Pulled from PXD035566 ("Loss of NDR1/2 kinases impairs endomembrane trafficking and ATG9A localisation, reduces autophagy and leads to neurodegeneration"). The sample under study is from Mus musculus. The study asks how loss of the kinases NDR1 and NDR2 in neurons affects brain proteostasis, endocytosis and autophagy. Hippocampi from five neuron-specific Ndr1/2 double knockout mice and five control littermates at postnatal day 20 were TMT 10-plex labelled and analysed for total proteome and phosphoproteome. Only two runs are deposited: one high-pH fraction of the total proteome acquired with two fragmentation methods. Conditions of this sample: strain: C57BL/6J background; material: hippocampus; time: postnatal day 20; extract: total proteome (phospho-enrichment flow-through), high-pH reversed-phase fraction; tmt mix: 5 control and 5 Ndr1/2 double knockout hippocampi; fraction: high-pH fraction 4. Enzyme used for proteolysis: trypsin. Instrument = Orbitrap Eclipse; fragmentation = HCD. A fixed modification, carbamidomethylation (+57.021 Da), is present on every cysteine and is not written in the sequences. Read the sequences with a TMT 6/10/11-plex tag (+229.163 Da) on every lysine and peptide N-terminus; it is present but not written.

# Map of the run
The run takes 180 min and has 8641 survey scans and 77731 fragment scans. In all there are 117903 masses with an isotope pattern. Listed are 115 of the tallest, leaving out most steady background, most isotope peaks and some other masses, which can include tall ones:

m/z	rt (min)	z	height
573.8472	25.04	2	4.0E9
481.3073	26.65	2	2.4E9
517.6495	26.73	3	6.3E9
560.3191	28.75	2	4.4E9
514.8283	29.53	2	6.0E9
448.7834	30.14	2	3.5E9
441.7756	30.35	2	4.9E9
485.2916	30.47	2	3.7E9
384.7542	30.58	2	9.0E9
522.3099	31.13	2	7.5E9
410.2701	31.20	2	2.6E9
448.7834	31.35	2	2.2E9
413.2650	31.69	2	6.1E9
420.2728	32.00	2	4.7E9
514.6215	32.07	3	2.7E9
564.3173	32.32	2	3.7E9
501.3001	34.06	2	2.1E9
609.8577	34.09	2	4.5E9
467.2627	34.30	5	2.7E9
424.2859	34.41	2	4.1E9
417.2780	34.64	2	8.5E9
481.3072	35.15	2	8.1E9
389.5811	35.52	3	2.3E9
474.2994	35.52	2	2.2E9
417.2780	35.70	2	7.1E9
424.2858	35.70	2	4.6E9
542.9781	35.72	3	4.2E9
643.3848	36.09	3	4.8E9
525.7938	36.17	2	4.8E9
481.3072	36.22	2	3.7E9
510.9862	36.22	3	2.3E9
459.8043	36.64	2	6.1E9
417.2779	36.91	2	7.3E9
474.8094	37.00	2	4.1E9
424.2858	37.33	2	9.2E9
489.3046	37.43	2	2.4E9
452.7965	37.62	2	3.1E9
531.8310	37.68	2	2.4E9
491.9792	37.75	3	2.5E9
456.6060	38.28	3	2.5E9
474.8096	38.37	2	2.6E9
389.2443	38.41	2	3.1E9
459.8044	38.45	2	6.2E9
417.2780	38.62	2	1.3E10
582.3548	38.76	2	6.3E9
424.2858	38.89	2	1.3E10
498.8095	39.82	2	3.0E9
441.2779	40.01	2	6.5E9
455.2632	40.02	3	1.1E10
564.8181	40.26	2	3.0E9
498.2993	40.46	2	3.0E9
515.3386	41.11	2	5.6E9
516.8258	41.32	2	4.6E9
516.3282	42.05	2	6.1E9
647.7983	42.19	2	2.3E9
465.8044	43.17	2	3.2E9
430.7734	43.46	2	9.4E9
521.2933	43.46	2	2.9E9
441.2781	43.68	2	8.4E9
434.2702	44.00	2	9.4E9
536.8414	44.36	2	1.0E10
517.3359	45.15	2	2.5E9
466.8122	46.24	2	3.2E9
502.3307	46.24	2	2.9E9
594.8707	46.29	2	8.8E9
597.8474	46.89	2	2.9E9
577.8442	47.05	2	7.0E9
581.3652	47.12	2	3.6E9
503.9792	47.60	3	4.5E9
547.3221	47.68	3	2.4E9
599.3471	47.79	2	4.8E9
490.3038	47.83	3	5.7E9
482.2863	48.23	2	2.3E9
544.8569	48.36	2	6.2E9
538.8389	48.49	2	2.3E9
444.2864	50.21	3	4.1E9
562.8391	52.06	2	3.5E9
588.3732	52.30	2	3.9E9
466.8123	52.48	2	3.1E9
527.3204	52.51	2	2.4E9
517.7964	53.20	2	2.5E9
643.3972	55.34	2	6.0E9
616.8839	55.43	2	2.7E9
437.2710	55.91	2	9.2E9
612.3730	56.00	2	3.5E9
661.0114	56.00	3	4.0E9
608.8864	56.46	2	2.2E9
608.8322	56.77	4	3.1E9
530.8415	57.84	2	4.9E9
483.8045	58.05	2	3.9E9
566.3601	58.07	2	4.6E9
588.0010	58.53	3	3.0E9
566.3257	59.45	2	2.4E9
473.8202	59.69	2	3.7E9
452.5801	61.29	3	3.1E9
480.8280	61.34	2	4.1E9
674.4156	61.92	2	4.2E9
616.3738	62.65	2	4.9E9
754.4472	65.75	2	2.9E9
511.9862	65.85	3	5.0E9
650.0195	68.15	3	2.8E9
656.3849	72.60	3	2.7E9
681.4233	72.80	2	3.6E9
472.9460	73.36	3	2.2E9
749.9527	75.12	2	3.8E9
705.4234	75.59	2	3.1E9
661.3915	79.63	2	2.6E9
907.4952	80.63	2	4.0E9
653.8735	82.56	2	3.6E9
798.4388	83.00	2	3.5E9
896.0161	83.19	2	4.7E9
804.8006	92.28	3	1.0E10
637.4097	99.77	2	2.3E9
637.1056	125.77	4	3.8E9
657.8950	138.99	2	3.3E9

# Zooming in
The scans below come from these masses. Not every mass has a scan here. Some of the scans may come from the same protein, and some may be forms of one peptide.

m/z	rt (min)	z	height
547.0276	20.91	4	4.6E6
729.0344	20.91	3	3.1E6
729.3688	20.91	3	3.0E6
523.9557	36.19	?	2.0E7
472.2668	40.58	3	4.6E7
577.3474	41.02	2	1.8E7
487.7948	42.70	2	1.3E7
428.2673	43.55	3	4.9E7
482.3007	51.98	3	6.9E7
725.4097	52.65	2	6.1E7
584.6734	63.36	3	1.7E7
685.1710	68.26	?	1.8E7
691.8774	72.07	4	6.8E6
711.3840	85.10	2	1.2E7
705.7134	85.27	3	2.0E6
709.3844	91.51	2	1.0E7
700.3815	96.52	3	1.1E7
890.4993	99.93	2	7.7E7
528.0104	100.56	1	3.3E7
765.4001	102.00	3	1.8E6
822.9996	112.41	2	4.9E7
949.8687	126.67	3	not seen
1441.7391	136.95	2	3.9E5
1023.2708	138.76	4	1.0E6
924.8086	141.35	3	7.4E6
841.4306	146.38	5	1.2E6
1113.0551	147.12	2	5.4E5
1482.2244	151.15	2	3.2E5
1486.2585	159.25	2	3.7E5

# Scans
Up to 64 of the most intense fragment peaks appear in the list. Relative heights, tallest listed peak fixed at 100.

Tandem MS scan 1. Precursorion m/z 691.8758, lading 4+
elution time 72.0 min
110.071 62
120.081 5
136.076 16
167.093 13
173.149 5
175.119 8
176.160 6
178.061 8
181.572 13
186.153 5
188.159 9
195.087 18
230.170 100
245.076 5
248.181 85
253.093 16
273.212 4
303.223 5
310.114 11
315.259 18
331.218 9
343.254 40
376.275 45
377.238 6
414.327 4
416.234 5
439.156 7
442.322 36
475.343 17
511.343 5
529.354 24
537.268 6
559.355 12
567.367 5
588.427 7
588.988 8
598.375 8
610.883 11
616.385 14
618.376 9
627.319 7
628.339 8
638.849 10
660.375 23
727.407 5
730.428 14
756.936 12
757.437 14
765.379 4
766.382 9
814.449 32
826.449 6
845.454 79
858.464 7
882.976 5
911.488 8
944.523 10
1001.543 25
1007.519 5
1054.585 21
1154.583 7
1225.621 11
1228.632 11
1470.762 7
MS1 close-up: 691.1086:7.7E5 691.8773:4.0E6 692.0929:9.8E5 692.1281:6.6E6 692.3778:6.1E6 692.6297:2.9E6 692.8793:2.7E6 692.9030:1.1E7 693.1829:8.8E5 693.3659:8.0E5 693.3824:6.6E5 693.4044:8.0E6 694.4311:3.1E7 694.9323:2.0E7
Peptide call: no peptide assigned

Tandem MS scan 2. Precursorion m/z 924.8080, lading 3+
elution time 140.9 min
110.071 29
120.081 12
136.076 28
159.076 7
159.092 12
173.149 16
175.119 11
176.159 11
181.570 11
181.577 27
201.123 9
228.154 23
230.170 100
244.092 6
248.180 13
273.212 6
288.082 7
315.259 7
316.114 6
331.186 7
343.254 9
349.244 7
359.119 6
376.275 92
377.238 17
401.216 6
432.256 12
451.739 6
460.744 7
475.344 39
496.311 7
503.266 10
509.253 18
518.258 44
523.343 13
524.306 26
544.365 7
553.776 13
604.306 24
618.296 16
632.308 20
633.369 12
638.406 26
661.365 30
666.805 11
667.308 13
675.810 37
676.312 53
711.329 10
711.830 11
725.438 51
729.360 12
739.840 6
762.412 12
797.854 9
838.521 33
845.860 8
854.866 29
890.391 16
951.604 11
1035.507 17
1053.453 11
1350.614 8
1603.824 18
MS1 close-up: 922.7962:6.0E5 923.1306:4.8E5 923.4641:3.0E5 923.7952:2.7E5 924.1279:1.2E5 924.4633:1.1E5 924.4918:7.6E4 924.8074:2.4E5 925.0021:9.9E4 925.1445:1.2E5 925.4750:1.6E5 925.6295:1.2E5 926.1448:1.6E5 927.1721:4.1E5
Peptide call: FFHTGTDAEDAGDDLLLSYVK, 0.99
Source protein: Bifunctional heparan sulfate N-deacetylase/N-sulfotransferase 1 (Ndst1, Q3UHN9)
Fragment ions:
376.275: y1
475.344: y2
638.406: y3
725.438: y4
838.521: y5
951.604: y6
377.238: b1
524.306: b2
661.365: b3
331.186: b3^2
762.412: b4
460.744: b6^2
1035.507: b7
518.258: b7^2
553.776: b8^2
618.296: b9^2
1350.614: b10
675.810: b10^2
711.329: b11^2
739.840: b12^2
854.866: b14^2
401.216: b5-H2O^2
451.739: b6-H2O^2
509.253: b7-H2O^2
666.805: b10-H2O^2
845.860: b14-H2O^2
349.244: a1
496.311: a2
633.369: a3
159.076: int(TG)
201.123: int(LS)
244.092: int(DAG)
288.082: int(GDD)
316.114: int(DAE)
359.119: int(DAGD)
110.071: Imm-H
120.081: Imm-F
136.076: Imm-Y
230.170: intact tag
667.308: b10-H2O^2 iso1
676.312: b10^2 iso1
711.830: b11^2 iso1

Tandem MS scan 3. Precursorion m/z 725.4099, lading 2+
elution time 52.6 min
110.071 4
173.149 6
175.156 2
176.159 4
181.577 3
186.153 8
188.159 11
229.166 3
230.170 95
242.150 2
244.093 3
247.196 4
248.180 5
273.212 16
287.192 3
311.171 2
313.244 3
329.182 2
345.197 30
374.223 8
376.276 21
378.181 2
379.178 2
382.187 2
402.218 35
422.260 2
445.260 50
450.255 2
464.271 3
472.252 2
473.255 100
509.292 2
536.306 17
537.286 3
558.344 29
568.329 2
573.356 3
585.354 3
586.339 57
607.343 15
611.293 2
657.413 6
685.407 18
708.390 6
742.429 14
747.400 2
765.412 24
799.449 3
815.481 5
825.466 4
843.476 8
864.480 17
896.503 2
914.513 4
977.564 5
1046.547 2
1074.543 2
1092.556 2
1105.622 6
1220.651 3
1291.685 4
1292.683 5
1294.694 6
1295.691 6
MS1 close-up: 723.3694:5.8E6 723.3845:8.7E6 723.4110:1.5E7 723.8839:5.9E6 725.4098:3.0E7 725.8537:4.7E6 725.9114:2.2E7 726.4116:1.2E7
Peptide call: DGAIVGTACK, 0.99
Source protein: Coronin-7 (Coro7, Q9D2V7)
Fragment ions:
376.276: y1
536.306: y2
607.343: y3
708.390: y4
765.412: y5
864.480: y6
977.564: y7
1105.622: y9
345.197: b1
402.218: b2
473.255: b3
586.339: b4
685.407: b5
742.429: b6
843.476: b7
914.513: b8
1074.543: b9
747.400: y5-H2O
568.329: b4-H2O
825.466: b7-H2O
896.503: b8-H2O
374.223: a2
445.260: a3
558.344: a4
657.413: a5
815.481: a7
1046.547: a9
242.150: int(GAI)
329.182: int(VGTA)
230.170: intact tag

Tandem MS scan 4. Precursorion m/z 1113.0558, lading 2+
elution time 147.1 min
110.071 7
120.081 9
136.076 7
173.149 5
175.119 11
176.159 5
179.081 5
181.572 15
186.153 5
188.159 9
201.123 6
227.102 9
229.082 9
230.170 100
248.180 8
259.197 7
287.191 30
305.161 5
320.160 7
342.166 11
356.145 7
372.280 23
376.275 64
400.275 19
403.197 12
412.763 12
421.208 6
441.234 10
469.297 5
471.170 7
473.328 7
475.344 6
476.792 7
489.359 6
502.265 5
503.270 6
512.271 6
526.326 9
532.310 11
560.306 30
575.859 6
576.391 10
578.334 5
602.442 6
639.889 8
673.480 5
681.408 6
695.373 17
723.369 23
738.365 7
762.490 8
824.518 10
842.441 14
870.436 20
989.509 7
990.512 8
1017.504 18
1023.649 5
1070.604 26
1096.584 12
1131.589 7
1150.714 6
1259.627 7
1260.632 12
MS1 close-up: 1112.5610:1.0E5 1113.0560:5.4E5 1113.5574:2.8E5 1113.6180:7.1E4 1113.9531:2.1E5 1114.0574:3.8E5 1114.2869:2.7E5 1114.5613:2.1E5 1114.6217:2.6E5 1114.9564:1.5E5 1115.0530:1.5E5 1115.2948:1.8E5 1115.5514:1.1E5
Peptide call: GICYFFIEVECSDK, 0.99
Source protein: Cytosolic non-specific dipeptidase (Cndp2, Q9D1A2)
Fragment ions:
376.275: y1
578.334: y3
738.365: y4
287.191: b1
400.275: b2
560.306: b3
723.369: b4
870.436: b5
1017.504: b6
1259.627: b8
259.197: a1
372.280: a2
532.310: a3
695.373: a4
842.441: a5
989.509: a6
471.170: int(CYF)
120.081: Imm-F
136.076: Imm-Y
230.170: intact tag
990.512: a6 iso1
Looks chimeric with: RPLIDQVVQTALSETQDPEEVSVTVK, charge 3, m/z 1113.95; its peaks: y2 475.344, y3 576.391, y5 762.490, b5 824.518, b8 1150.714

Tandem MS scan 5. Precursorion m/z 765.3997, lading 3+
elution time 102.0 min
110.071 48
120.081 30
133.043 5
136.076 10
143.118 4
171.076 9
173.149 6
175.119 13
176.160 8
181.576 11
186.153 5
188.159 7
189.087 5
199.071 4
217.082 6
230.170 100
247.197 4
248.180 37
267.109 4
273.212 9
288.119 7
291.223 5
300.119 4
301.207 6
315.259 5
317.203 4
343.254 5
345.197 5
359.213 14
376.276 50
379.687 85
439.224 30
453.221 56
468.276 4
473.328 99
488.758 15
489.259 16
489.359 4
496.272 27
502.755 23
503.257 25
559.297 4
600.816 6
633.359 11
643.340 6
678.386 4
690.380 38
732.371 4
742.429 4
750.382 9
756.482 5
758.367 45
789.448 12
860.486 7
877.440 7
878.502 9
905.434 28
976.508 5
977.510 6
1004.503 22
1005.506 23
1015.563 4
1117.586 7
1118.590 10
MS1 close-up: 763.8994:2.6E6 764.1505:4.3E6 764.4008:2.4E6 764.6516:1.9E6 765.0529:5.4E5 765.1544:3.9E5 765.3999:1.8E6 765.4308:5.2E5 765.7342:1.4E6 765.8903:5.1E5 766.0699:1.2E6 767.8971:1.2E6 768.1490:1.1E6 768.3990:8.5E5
Peptide call: EHFDFVLTSEAVGCPK, 0.99
Source protein: Haloacid dehalogenase-like hydrolase domain-containing protein 3 (Hdhd3, Q9CYW4)
Fragment ions:
376.276: y1
473.328: y2
633.359: y3
690.380: y4
789.448: y5
860.486: y6
359.213: b1
496.272: b2
643.340: b3
758.367: b4
379.687: b4^2
905.434: b5
453.221: b5^2
1004.503: b6
502.755: b6^2
1117.586: b7
559.297: b7^2
600.816: b8-H2O^2
468.276: a2
877.440: a5
976.508: a6
171.076: int(TS-H2O)
189.087: int(TS)
199.071: int(SE-H2O)
217.082: int(SE)
288.119: int(SEA)
110.071: Imm-H
120.081: Imm-F
133.043: Imm-C(cam)
230.170: intact tag
503.257: b6^2 iso1
1005.506: b6 iso1

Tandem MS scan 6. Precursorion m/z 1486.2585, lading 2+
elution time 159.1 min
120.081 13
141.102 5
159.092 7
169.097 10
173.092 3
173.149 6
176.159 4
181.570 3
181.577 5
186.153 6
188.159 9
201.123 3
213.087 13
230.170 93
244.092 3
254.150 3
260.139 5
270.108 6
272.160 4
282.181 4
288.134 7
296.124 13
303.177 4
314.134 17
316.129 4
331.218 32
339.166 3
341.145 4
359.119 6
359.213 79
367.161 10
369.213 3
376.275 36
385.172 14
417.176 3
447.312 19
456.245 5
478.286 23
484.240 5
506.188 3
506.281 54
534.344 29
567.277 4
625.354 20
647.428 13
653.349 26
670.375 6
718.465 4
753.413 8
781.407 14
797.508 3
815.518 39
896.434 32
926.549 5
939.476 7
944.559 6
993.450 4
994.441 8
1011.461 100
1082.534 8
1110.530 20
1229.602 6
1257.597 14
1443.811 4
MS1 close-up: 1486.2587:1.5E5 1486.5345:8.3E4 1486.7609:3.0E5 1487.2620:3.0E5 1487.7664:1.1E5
Peptide call: EFFQDDVFPDTAVTWEPALSAK, 0.99
Source protein: Coronin-7 (Coro7, Q9D2V7)
Fragment ions:
376.275: y1
447.312: y2
534.344: y3
647.428: y4
718.465: y5
815.518: y6
944.559: y7
359.213: b1
506.281: b2
653.349: b3
781.407: b4
896.434: b5
1011.461: b6
1110.530: b7
1257.597: b8
797.508: y6-H2O
926.549: y7-H2O
993.450: b6-H2O
994.441: b6-NH3
331.218: a1
478.286: a2
625.354: a3
753.413: a4
1082.534: a7
1229.602: a8
141.102: int(PA-CO)
169.097: int(PA)
173.092: int(TA)
201.123: int(VT)
213.087: int(PD)
244.092: int(QD)
254.150: int(TAV-H2O)
260.139: int(TW-CO)
272.160: int(TAV)
282.181: int(PAL)
288.134: int(TW)
296.124: int(PDT-H2O)
314.134: int(PDT)
316.129: int(WE)
359.119: int(QDD)
369.213: int(PALS)
385.172: int(PDTA)
417.176: int(TWE)
484.240: int(PDTAV)
506.188: int(FQDD)
120.081: Imm-F
159.092: Imm-W
230.170: intact tag

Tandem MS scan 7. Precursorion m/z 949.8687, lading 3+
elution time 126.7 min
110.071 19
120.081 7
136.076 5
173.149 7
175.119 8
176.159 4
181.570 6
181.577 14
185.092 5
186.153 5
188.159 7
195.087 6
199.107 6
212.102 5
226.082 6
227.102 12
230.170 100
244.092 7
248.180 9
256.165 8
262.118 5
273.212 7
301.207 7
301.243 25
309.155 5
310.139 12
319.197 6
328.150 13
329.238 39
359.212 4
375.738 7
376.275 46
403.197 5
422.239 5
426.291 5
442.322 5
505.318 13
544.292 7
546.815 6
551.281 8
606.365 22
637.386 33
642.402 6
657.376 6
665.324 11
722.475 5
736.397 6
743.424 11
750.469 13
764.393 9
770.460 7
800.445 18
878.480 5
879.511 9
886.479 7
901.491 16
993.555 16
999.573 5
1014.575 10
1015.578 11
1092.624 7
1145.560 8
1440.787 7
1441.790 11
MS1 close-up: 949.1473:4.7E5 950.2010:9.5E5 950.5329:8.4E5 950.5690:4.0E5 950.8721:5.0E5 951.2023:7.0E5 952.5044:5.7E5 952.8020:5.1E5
Peptide call: VPPGGLENVLTTPETVLTGHTEK, 0.99
Source protein: Coronin-7 (Coro7, Q9D2V7)
Fragment ions:
376.275: y1
505.318: y2
606.365: y3
743.424: y4
800.445: y5
901.491: y6
1014.575: y7
1440.787: y11
878.480: y14^2
329.238: b1
426.291: b2
637.386: b5
750.469: b6
879.511: b7
993.555: b8
1092.624: b9
301.243: a1
722.475: a6
195.087: int(GH)
199.107: int(TP)
212.102: int(PGG)
226.082: int(EN-H2O)
227.102: int(PE)
244.092: int(EN)
309.155: int(PPGG)
310.139: int(TPE-H2O)
328.150: int(TPE)
422.239: int(PPGGL)
551.281: int(PPGGLE)
110.071: Imm-H
230.170: intact tag
1015.578: y7 iso1
1441.790: y11 iso1

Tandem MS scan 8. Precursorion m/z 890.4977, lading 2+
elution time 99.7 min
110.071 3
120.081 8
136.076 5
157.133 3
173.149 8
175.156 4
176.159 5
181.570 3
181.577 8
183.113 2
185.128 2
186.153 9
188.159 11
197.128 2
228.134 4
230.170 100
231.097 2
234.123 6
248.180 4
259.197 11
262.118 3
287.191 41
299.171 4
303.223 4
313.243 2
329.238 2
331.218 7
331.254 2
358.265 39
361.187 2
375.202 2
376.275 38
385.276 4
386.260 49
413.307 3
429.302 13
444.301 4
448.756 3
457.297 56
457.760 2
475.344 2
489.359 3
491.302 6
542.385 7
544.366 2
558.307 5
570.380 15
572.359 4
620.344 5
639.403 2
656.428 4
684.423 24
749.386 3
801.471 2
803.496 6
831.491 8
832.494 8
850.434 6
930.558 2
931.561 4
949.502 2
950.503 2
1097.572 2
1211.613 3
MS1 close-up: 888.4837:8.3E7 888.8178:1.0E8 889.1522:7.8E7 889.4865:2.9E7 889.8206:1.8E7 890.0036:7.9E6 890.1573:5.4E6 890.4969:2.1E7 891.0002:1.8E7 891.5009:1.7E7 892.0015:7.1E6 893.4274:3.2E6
Peptide call: GVAINFVTEEDK, 0.99
Source protein: Eukaryotic initiation factor 4A-II (Eif4a2, P10630)
Fragment ions:
376.275: y1
491.302: y2
620.344: y3
749.386: y4
850.434: y5
949.502: y6
287.191: b1
386.260: b2
457.297: b3
570.380: b4
684.423: b5
831.491: b6
930.558: b7
259.197: a1
358.265: a2
429.302: a3
542.385: a4
656.428: a5
803.496: a6
157.133: int(AI-CO)
185.128: int(AI)
228.134: int(IN)
231.097: int(TE)
234.123: int(NF-CO)
262.118: int(NF)
299.171: int(AIN)
361.187: int(NFV)
375.202: int(INF)
120.081: Imm-F
230.170: intact tag
832.494: b6 iso1
950.503: y6 iso1

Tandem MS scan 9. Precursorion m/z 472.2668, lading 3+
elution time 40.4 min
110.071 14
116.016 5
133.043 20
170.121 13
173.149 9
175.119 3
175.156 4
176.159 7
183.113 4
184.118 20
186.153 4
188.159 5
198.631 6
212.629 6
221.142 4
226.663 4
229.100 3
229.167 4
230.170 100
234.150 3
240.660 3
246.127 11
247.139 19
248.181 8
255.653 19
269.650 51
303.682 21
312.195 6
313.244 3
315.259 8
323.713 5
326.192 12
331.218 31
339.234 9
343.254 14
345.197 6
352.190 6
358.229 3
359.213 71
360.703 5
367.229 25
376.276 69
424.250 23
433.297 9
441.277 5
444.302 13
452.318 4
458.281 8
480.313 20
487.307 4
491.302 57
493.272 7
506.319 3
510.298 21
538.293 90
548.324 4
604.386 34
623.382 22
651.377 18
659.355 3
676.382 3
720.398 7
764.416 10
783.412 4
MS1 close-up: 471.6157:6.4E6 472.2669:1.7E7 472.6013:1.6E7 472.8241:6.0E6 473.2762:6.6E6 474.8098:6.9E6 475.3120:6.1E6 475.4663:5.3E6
Peptide call: HGNLCLDK, 0.99
Source protein: UDP-N-acetylglucosamine--peptide N-acetylglucosaminyltransferase 110 kDa subunit (Ogt, Q8CGY8)
Fragment ions:
376.276: y1
491.302: y2
604.386: y3
764.416: y4
367.229: b1
184.118: b1^2
424.250: b2
212.629: b2^2
538.293: b3
269.650: b3^2
651.377: b4
326.192: b4^2
339.234: a1
510.298: a3
623.382: a4
110.071: Imm-H
133.043: Imm-C(cam)
230.170: intact tag

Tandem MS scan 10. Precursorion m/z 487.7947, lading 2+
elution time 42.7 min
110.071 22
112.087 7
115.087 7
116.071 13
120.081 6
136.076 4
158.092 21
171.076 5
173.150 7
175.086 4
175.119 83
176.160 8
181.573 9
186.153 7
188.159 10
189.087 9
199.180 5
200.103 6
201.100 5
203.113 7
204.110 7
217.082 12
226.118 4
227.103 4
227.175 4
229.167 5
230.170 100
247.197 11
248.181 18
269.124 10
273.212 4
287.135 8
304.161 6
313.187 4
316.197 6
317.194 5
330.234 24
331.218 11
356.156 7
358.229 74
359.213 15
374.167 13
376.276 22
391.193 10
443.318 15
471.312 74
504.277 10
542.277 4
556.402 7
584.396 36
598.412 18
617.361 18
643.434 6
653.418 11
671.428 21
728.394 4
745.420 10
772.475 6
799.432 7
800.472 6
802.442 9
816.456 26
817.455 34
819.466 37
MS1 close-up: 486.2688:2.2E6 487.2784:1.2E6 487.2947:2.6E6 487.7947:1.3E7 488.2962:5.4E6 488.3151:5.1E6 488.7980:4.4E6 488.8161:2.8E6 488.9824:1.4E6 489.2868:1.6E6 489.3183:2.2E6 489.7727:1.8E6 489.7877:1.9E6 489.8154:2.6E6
Peptide call: AAVLSER, 0.80
Source protein: Leucine-rich repeat-containing protein 45 (Lrrc45, Q8CIM1), if the peptide is right
Fragment ions:
175.119: y1
304.161: y2
391.193: y3
504.277: y4
471.312: b3
584.396: b4
671.428: b5
800.472: b6
158.092: y1-NH3
287.135: y2-NH3
374.167: y3-NH3
653.418: b5-H2O
273.212: a1
443.318: a3
556.402: a4
643.434: a5
772.475: a6
112.087: Imm-R-NH3
230.170: intact tag

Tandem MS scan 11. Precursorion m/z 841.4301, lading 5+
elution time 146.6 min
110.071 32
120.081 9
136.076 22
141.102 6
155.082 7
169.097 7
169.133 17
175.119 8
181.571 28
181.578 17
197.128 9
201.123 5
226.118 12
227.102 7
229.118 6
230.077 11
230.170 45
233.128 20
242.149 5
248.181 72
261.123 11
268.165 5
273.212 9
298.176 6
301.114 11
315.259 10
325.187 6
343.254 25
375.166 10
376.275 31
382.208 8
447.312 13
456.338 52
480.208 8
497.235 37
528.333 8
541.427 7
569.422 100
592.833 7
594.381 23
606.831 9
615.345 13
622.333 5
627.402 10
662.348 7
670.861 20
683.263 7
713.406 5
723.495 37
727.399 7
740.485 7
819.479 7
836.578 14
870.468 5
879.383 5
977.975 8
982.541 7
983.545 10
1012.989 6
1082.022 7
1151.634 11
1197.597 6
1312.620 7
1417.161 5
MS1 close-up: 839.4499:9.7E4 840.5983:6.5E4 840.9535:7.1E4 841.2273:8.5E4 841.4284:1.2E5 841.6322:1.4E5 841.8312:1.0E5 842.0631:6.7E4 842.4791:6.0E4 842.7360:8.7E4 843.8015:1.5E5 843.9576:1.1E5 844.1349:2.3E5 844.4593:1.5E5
Peptide call: ILIPGINDAVAPVTDEEHALYDHIDFDM(+15.99)EEFAK selected as M+1, 0.85
Source protein: Cytosolic non-specific dipeptidase (Cndp2, Q9D1A2)
Fragment ions:
376.275: y1
447.312: y2
594.381: y3
343.254: b1
456.338: b2
569.422: b3
723.495: b5
836.578: b6
1197.597: y8-CH4SO
1312.620: y9-CH4SO
315.259: a1
541.427: a3
242.149: int(AVA)
268.165: int(IPG)
298.176: int(PVT)
301.114: int(NDA)
382.208: int(PGIN)
497.235: int(PGIND)
110.071: Imm-H
120.081: Imm-F
136.076: Imm-Y
230.170: intact tag

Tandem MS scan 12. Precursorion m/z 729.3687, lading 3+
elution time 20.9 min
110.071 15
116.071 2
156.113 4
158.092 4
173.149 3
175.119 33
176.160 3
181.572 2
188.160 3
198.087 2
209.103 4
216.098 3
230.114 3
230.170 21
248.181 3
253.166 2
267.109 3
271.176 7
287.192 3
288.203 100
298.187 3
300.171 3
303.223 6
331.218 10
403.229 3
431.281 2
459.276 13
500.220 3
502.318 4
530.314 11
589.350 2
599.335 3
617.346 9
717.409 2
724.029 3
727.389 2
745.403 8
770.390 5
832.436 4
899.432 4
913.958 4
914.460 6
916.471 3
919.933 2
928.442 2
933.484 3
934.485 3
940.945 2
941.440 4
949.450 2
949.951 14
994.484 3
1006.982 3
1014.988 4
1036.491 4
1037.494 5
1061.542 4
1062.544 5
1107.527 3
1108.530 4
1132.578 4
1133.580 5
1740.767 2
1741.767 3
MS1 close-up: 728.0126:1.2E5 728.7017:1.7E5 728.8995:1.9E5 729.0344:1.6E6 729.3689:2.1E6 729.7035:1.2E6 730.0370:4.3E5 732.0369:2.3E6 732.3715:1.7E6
Peptide call: TQASQSTQAHENNRDIR selected as M+1, 0.99
Source protein: Coronin-7 (Coro7, Q9D2V7)
Fragment ions:
175.119: y1
288.203: y2
403.229: y3
331.218: b1
459.276: b2
530.314: b3
617.346: b4
745.403: b5
832.436: b6
933.484: b7
1061.542: b8
1132.578: b9
949.450: b15^2
158.092: y1-NH3
271.176: y2-NH3
770.390: y6-NH3
899.432: y7-NH3
1036.491: y8-NH3
1107.527: y9-NH3
599.335: b4-H2O
727.389: b5-H2O
940.945: b15-NH3^2
303.223: a1
431.281: a2
502.318: a3
589.350: a4
717.409: a5
198.087: int(SQ-H2O)
209.103: int(AH)
216.098: int(SQ)
230.114: int(TQ)
267.109: int(HE)
500.220: int(NNRD)
110.071: Imm-H
230.170: intact tag
934.485: b7 iso1
941.440: b15-NH3^2 iso1
949.951: b15^2 iso1
1037.494: y8-NH3 iso1
1062.544: b8 iso1
1108.530: y9-NH3 iso1
1133.580: b9 iso1

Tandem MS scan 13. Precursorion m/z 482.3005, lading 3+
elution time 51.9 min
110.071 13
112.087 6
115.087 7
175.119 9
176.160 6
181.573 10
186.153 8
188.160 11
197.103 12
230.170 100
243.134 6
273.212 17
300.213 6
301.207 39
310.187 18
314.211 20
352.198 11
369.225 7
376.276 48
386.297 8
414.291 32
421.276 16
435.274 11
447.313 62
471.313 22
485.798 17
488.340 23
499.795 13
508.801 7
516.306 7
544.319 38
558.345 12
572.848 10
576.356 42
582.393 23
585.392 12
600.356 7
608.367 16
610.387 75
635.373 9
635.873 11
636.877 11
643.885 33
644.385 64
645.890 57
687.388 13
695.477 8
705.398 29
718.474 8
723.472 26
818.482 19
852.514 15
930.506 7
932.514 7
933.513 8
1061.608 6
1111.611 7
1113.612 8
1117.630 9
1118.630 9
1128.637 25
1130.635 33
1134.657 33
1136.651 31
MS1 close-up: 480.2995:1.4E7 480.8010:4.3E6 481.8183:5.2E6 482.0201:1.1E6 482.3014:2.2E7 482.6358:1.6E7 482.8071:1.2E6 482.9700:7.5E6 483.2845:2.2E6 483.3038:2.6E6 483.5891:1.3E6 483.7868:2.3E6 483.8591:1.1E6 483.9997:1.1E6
Peptide call: ALGRLEEAK, 0.99
Source protein: UDP-N-acetylglucosamine--peptide N-acetylglucosaminyltransferase 110 kDa subunit (Ogt, Q8CGY8)
Fragment ions:
376.276: y1
447.313: y2
576.356: y3
705.398: y4
818.482: y5
516.306: y7^2
572.848: y8^2
301.207: b1
414.291: b2
471.313: b3
314.211: b4^2
435.274: b6^2
499.795: b7^2
558.345: y3-H2O
687.388: y4-H2O
610.387: b4-NH3
723.472: b5-NH3
852.514: b6-NH3
273.212: a1
386.297: a2
243.134: int(LE)
112.087: Imm-R-NH3
230.170: intact tag

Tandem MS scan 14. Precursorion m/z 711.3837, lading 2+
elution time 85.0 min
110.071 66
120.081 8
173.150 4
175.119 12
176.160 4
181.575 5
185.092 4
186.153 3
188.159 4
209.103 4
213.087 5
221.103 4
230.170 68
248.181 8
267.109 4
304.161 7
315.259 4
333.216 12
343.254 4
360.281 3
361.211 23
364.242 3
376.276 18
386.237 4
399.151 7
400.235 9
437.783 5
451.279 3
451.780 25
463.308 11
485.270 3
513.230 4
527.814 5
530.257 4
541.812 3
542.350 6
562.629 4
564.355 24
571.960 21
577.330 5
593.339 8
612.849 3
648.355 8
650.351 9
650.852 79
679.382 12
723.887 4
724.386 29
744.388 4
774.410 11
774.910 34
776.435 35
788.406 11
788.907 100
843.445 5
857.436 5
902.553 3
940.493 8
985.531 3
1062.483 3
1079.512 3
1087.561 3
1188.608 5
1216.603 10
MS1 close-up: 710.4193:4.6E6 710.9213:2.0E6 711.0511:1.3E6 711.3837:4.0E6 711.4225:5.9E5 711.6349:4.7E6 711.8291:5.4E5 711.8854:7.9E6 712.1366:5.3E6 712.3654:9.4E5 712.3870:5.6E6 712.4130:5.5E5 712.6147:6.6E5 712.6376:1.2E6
Peptide call: no confident match

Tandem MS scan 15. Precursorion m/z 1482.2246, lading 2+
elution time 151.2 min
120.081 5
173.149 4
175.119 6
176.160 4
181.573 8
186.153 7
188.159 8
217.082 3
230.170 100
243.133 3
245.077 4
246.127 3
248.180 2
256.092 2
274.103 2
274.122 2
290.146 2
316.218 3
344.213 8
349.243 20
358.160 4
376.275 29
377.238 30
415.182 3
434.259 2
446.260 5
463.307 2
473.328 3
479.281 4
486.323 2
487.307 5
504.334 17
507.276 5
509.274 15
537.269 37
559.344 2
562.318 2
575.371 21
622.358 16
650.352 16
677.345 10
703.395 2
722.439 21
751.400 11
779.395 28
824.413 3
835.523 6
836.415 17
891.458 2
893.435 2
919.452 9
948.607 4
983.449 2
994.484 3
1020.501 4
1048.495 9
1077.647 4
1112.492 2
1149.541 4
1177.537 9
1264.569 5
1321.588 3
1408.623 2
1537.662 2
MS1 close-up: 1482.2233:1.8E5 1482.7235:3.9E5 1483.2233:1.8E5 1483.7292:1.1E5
Peptide call: FCLEGM(+15.99)EESGSEGLDELIFAQK, 0.99
Source protein: Cytosolic non-specific dipeptidase (Cndp2, Q9D1A2)
Fragment ions:
376.275: y1
504.334: y2
575.371: y3
722.439: y4
835.523: y5
948.607: y6
1077.647: y7
377.238: b1
537.269: b2
650.352: b3
779.395: b4
836.415: b5
983.449: b6
1112.492: b7
486.323: y2-H2O
487.307: y2-NH3
919.452: b6-CH4SO
1048.495: b7-CH4SO
1177.537: b8-CH4SO
1264.569: b9-CH4SO
1321.588: b10-CH4SO
1408.623: b11-CH4SO
1537.662: b12-CH4SO
349.243: a1
509.274: a2
622.358: a3
751.400: a4
217.082: int(ES)
243.133: int(LE)
245.077: int(DE)
246.127: int(CL-CO)
256.092: int(ESG-H2O)
274.103: int(ESG)
274.122: int(CL)
358.160: int(LDE)
415.182: int(EGLD)
120.081: Imm-F
230.170: intact tag

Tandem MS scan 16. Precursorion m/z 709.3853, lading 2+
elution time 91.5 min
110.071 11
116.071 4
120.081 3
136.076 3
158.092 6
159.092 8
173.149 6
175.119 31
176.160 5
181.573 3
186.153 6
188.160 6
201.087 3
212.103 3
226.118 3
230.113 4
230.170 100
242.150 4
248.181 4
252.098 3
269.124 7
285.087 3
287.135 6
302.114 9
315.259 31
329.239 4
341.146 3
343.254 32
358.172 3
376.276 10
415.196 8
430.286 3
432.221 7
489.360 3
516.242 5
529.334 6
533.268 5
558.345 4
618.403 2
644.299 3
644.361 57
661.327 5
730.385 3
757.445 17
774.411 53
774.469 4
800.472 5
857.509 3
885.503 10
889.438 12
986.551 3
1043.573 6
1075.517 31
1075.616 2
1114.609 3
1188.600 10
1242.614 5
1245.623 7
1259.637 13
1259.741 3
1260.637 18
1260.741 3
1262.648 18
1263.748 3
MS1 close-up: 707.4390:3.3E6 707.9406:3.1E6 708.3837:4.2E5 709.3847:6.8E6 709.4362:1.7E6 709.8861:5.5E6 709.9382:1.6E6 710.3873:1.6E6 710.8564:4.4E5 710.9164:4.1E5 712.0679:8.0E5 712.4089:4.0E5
Peptide call: IWDLQTGAER, 0.99
Source protein: Coronin-7 (Coro7, Q9D2V7)
Fragment ions:
175.119: y1
432.221: y4
533.268: y5
661.327: y6
774.411: y7
889.438: y8
1075.517: y9
343.254: b1
529.334: b2
644.361: b3
757.445: b4
885.503: b5
986.551: b6
1043.573: b7
1114.609: b8
158.092: y1-NH3
287.135: y2-NH3
358.172: y3-NH3
415.196: y4-NH3
516.242: y5-NH3
644.299: y6-NH3
315.259: a1
857.509: a5
201.087: int(AE)
212.103: int(QT-H2O)
230.113: int(QT)
242.150: int(LQ)
302.114: int(WD)
159.092: Imm-W
230.170: intact tag

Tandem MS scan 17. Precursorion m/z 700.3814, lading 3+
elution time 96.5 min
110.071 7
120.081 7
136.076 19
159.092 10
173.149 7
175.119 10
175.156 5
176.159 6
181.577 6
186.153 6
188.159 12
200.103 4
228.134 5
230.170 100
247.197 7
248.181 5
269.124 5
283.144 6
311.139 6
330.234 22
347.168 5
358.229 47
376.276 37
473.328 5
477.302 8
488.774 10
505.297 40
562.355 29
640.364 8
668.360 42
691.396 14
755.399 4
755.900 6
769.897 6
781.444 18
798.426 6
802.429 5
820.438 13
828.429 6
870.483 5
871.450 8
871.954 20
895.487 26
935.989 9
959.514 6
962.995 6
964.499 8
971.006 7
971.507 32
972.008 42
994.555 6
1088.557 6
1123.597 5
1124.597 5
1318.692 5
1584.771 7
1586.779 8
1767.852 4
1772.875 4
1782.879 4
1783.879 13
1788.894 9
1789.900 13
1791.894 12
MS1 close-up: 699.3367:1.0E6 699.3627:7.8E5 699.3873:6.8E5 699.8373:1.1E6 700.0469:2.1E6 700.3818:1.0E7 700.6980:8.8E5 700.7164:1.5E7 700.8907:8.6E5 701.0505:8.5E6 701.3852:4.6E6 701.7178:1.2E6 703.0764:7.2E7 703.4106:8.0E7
Peptide call: QFYINVEREEWK, 0.99
Source protein: Eukaryotic initiation factor 4A-II (Eif4a2, P10630) (or a close relative)
Fragment ions:
376.276: y1
562.355: y2
691.396: y3
820.438: y4
488.774: y5^2
1318.692: y8
358.229: b1
505.297: b2
668.360: b3
781.444: b4
895.487: b5
994.555: b6
1123.597: b7
802.429: y4-H2O
959.514: y5-NH3
1088.557: y6-NH3
330.234: a1
477.302: a2
228.134: int(IN)
283.144: int(FY-CO)
311.139: int(FY)
120.081: Imm-F
136.076: Imm-Y
159.092: Imm-W
230.170: intact tag
1124.597: b7 iso1

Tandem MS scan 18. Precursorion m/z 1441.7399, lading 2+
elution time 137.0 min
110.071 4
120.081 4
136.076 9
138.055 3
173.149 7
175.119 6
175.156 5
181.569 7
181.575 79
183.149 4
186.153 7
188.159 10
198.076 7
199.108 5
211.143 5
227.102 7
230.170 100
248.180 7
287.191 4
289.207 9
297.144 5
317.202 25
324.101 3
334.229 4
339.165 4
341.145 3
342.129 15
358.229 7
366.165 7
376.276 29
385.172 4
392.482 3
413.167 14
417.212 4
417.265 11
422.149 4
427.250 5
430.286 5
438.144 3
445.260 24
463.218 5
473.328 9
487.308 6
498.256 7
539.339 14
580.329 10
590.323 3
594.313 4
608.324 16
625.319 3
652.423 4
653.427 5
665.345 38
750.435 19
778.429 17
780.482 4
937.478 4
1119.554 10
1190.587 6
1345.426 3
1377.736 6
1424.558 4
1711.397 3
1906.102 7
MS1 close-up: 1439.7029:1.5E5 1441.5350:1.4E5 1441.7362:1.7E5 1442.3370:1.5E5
Peptide call: SQYGLPEDAIVYCNFNQLYK selected as M+2, 0.99
Source protein: UDP-N-acetylglucosamine--peptide N-acetylglucosaminyltransferase 110 kDa subunit (Ogt, Q8CGY8)
Fragment ions:
376.276: y1
539.339: y2
652.423: y3
780.482: y4
317.202: b1
445.260: b2
608.324: b3
665.345: b4
778.429: b5
1119.554: b8
1190.587: b9
427.250: b2-H2O
289.207: a1
417.265: a2
580.329: a3
750.435: a5
342.129: int(PED)
413.167: int(PEDA)
422.149: int(CNF)
438.144: int(YCN)
625.319: int(PEDAIV)
120.081: Imm-F
136.076: Imm-Y
230.170: intact tag
653.427: y3 iso1

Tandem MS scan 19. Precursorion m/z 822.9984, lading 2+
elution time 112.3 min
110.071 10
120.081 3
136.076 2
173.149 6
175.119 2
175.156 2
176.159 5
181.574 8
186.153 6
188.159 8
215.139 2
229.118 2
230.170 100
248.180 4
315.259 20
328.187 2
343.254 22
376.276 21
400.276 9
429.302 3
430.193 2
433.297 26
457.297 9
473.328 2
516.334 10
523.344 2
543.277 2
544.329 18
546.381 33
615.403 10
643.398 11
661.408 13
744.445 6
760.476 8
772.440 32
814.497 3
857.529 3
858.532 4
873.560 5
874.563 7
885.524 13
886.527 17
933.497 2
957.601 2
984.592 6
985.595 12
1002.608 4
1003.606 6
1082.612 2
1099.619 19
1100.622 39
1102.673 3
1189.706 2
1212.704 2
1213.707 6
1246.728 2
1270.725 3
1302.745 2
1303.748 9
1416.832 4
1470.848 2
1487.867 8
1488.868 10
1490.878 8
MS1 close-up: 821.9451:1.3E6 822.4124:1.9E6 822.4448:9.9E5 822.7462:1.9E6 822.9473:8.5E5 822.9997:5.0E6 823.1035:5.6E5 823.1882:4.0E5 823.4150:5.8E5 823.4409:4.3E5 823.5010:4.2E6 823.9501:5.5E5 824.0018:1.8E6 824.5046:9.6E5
Peptide call: LGGSVELVDIGK, 0.99
Source protein: Cytosolic non-specific dipeptidase (Cndp2, Q9D1A2)
Fragment ions:
376.276: y1
433.297: y2
546.381: y3
661.408: y4
760.476: y5
873.560: y6
1002.608: y7
1302.745: y11
343.254: b1
400.276: b2
457.297: b3
544.329: b4
643.398: b5
772.440: b6
885.524: b7
984.592: b8
1099.619: b9
1212.704: b10
315.259: a1
429.302: a3
516.334: a4
615.403: a5
744.445: a6
857.529: a7
229.118: int(VE)
328.187: int(LVD)
230.170: intact tag

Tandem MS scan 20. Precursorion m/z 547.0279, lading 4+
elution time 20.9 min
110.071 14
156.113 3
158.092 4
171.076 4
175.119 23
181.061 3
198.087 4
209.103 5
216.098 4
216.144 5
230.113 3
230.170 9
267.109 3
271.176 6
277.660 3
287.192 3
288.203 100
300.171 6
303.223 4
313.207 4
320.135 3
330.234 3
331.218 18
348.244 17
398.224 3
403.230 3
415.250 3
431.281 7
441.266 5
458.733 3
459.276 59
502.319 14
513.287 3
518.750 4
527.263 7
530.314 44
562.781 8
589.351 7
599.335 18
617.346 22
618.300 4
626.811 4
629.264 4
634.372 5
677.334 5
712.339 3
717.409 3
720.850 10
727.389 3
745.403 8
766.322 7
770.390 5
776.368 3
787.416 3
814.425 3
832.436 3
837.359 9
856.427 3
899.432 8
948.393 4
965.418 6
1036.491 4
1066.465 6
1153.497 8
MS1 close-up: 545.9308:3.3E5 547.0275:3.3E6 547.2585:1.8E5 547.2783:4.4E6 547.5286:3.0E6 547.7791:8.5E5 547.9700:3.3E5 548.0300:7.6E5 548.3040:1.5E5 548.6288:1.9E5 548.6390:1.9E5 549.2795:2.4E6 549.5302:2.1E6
Peptide call: TQASQSTQAHENNRDIR, 0.99
Source protein: Coronin-7 (Coro7, Q9D2V7)
Fragment ions:
175.119: y1
288.203: y2
403.230: y3
787.416: y6
458.733: y7^2
527.263: y8^2
562.781: y9^2
626.811: y10^2
677.334: y11^2
720.850: y12^2
331.218: b1
459.276: b2
530.314: b3
617.346: b4
745.403: b5
832.436: b6
158.092: y1-NH3
271.176: y2-NH3
770.390: y6-NH3
899.432: y7-NH3
1036.491: y8-NH3
518.750: y8-NH3^2
618.300: y10-NH3^2
712.339: y12-NH3^2
776.368: y13-NH3^2
441.266: b2-H2O
513.287: b3-NH3
599.335: b4-H2O
727.389: b5-H2O
814.425: b6-H2O
303.223: a1
431.281: a2
502.319: a3
589.351: a4
717.409: a5
198.087: int(SQ-H2O)
209.103: int(AH)
216.098: int(SQ)
230.113: int(TQ)
267.109: int(HE)
110.071: Imm-H
230.170: intact tag

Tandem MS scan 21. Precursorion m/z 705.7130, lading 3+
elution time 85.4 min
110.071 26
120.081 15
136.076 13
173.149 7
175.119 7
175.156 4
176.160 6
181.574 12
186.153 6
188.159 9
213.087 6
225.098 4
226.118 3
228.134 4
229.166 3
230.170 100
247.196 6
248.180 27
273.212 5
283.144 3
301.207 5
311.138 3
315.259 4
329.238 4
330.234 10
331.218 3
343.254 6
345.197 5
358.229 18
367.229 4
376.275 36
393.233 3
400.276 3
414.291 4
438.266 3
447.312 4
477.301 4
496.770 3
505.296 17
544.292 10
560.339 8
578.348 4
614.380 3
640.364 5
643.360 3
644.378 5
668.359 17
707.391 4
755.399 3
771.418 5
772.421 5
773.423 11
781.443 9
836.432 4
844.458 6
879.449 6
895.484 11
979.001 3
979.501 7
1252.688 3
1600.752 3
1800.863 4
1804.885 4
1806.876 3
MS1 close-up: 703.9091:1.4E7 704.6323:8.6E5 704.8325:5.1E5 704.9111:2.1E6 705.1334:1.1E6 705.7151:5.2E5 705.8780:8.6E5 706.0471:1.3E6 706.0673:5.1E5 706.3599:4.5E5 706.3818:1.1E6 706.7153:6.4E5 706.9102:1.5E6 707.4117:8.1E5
Against scan 17, the neutral mass is about 15.99 Da heavier. The peaks in common include scan 17's b1, b2, b3, b4, b5 and y1. Shifted by that mass, divided by the ion's charge: that scan's y2 to 578.348, y3 to 707.391, y4 to 836.432, y5^2 to 496.770.
Peptide call: QFYINVEREEW(+15.99)K, 0.90
Source protein: Eukaryotic initiation factor 4A-II (Eif4a2, P10630) (or a close relative)
Fragment ions:
376.275: y1
578.348: y2
707.391: y3
836.432: y4
496.770: y5^2
879.449: y11^2
358.229: b1
505.296: b2
668.359: b3
781.443: b4
895.484: b5
560.339: y2-H2O
345.197: y3-H2O^2
330.234: a1
477.301: a2
120.081: Imm-F
136.076: Imm-Y
230.170: intact tag

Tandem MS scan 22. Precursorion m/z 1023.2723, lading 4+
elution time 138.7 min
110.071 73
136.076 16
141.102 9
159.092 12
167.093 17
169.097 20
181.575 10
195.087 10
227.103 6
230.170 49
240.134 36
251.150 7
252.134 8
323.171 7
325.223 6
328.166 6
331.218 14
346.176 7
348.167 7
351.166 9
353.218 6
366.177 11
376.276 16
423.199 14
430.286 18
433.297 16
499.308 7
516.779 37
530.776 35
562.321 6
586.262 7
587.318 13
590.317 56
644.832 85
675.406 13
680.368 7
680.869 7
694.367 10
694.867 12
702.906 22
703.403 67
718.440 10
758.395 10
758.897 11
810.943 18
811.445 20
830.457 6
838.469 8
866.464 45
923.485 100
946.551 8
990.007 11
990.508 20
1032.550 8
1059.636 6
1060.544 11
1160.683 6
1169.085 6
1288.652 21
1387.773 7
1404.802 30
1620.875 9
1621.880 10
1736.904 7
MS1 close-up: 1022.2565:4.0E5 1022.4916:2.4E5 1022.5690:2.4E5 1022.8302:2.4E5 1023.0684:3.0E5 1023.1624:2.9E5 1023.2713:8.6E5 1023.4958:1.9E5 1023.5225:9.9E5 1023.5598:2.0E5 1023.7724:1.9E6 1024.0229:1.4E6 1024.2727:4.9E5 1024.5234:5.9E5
Peptide call: TVCIYGHLDVQPAALEDGWDSEPFTLVEREGK, 0.99
Source protein: Cytosolic non-specific dipeptidase (Cndp2, Q9D1A2)
Fragment ions:
376.276: y1
433.297: y2
718.440: y4
946.551: y6
1059.636: y7
1160.683: y8
1404.802: y10
702.906: y10^2
1620.875: y12
810.943: y12^2
990.007: y15^2
331.218: b1
430.286: b2
590.317: b3
703.403: b4
866.464: b5
923.485: b6
1060.544: b7
530.776: b7^2
587.318: b8^2
1288.652: b9
644.832: b9^2
694.367: b10^2
758.395: b11^2
830.457: y5-NH3
1387.773: y10-NH3
1736.904: b14-H2O
990.508: b16-NH3^2
1169.085: b19-H2O^2
562.321: a3
675.406: a4
838.469: a5
1032.550: a7
141.102: int(PA-CO)
167.093: int(GH-CO)
169.097: int(PA)
195.087: int(GH)
227.103: int(EP)
240.134: int(PAA)
251.150: int(HL)
328.166: int(PFT-H2O)
346.176: int(PFT)
353.218: int(PAAL)
366.177: int(HLD)
423.199: int(GHLD)
110.071: Imm-H
136.076: Imm-Y
159.092: Imm-W
230.170: intact tag
694.867: b10^2 iso1
758.897: b11^2 iso1
811.445: y12^2 iso1
1621.880: y12 iso1

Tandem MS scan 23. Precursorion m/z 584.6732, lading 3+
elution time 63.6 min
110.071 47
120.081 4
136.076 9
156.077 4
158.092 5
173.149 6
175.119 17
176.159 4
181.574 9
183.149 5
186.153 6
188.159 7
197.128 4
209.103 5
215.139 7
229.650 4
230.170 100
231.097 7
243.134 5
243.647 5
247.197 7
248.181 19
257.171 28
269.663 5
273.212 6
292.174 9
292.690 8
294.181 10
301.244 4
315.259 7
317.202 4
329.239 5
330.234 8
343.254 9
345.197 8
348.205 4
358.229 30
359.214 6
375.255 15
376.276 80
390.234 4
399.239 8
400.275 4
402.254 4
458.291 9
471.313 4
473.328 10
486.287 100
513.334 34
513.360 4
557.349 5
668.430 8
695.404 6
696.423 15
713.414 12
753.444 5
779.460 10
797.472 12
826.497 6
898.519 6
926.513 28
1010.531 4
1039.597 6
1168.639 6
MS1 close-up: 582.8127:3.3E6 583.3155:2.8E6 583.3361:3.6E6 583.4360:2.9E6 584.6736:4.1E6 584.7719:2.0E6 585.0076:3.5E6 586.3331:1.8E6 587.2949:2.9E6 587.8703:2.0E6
Peptide call: QQPLTELEAHK, 0.99
Source protein: Coronin-7 (Coro7, Q9D2V7)
Fragment ions:
376.276: y1
513.334: y2
257.171: y2^2
292.690: y3^2
713.414: y4
826.497: y5
358.229: b1
486.287: b2
696.423: b4
797.472: b5
926.513: b6
1039.597: b7
1168.639: b8
695.404: y4-H2O
348.205: y4-H2O^2
779.460: b5-H2O
330.234: a1
458.291: a2
668.430: a4
898.519: a6
197.128: int(LT-H2O)
209.103: int(AH)
215.139: int(LT)
231.097: int(TE)
243.134: int(EL)
110.071: Imm-H
230.170: intact tag

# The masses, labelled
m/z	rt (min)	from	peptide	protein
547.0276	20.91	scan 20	TQASQSTQAHENNRDIR	Coro7
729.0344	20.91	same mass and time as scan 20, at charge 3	TQASQSTQAHENNRDIR	Coro7
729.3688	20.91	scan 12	TQASQSTQAHENNRDIR selected as M+1	Coro7
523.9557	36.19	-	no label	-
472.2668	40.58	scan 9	HGNLCLDK	Ogt
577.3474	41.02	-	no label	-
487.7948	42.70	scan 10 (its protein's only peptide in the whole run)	AAVLSER (uncertain)	Lrrc45, if the peptide is right (rests on one peptide)
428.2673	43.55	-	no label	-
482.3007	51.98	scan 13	ALGRLEEAK	Ogt
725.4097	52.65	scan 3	DGAIVGTACK	Coro7
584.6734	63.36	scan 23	QQPLTELEAHK	Coro7
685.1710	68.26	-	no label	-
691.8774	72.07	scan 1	no label	-
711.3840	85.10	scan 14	no label	-
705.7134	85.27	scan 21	QFYINVEREEW(+15.99)K	Eif4a2 (or a close relative)
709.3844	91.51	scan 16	IWDLQTGAER	Coro7
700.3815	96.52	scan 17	QFYINVEREEWK	Eif4a2 (or a close relative)
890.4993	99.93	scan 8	GVAINFVTEEDK	Eif4a2
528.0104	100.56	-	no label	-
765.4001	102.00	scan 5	EHFDFVLTSEAVGCPK	Hdhd3
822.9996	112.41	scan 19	LGGSVELVDIGK	Cndp2
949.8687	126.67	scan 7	VPPGGLENVLTTPETVLTGHTEK	Coro7
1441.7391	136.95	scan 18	SQYGLPEDAIVYCNFNQLYK selected as M+2	Ogt
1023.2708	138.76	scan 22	TVCIYGHLDVQPAALEDGWDSEPFTLVEREGK	Cndp2
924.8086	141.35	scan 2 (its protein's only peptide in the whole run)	FFHTGTDAEDAGDDLLLSYVK	Ndst1 (rests on one peptide)
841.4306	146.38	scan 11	ILIPGINDAVAPVTDEEHALYDHIDFDM(+15.99)EEFAK selected as M+1	Cndp2
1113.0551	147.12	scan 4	GICYFFIEVECSDK	Cndp2
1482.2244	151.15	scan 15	FCLEGM(+15.99)EESGSEGLDELIFAQK	Cndp2
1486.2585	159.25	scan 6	EFFQDDVFPDTAVTWEPALSAK	Coro7

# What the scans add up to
- Scans 3, 6, 7, 12, 16, 20 and 23: 6 peptides of Coronin-7 (Coro7, Q9D2V7). These scans cover residues 158-168, 179-188, 201-217, 571-593, 618-627 and 818-839 of its 922 residues.
- Scans 4, 11, 15, 19 and 22: 5 peptides of Cytosolic non-specific dipeptidase (Cndp2, Q9D1A2). These scans cover residues 55-66, 93-124, 160-181, 212-225 and 257-289 of its 475 residues.
- Scans 8, 17 and 21: 2 peptides of Eukaryotic initiation factor 4A-II (Eif4a2, P10630). These scans cover residues 249-260 and 371-382 of its 407 residues. 1 of the peptides could also come from a close relative.
- Scans 9, 13 and 18: 3 peptides of UDP-N-acetylglucosamine--peptide N-acetylglucosaminyltransferase 110 kDa subunit (Ogt, Q8CGY8). These scans cover residues 169-177, 527-534 and 833-852 of its 1046 residues.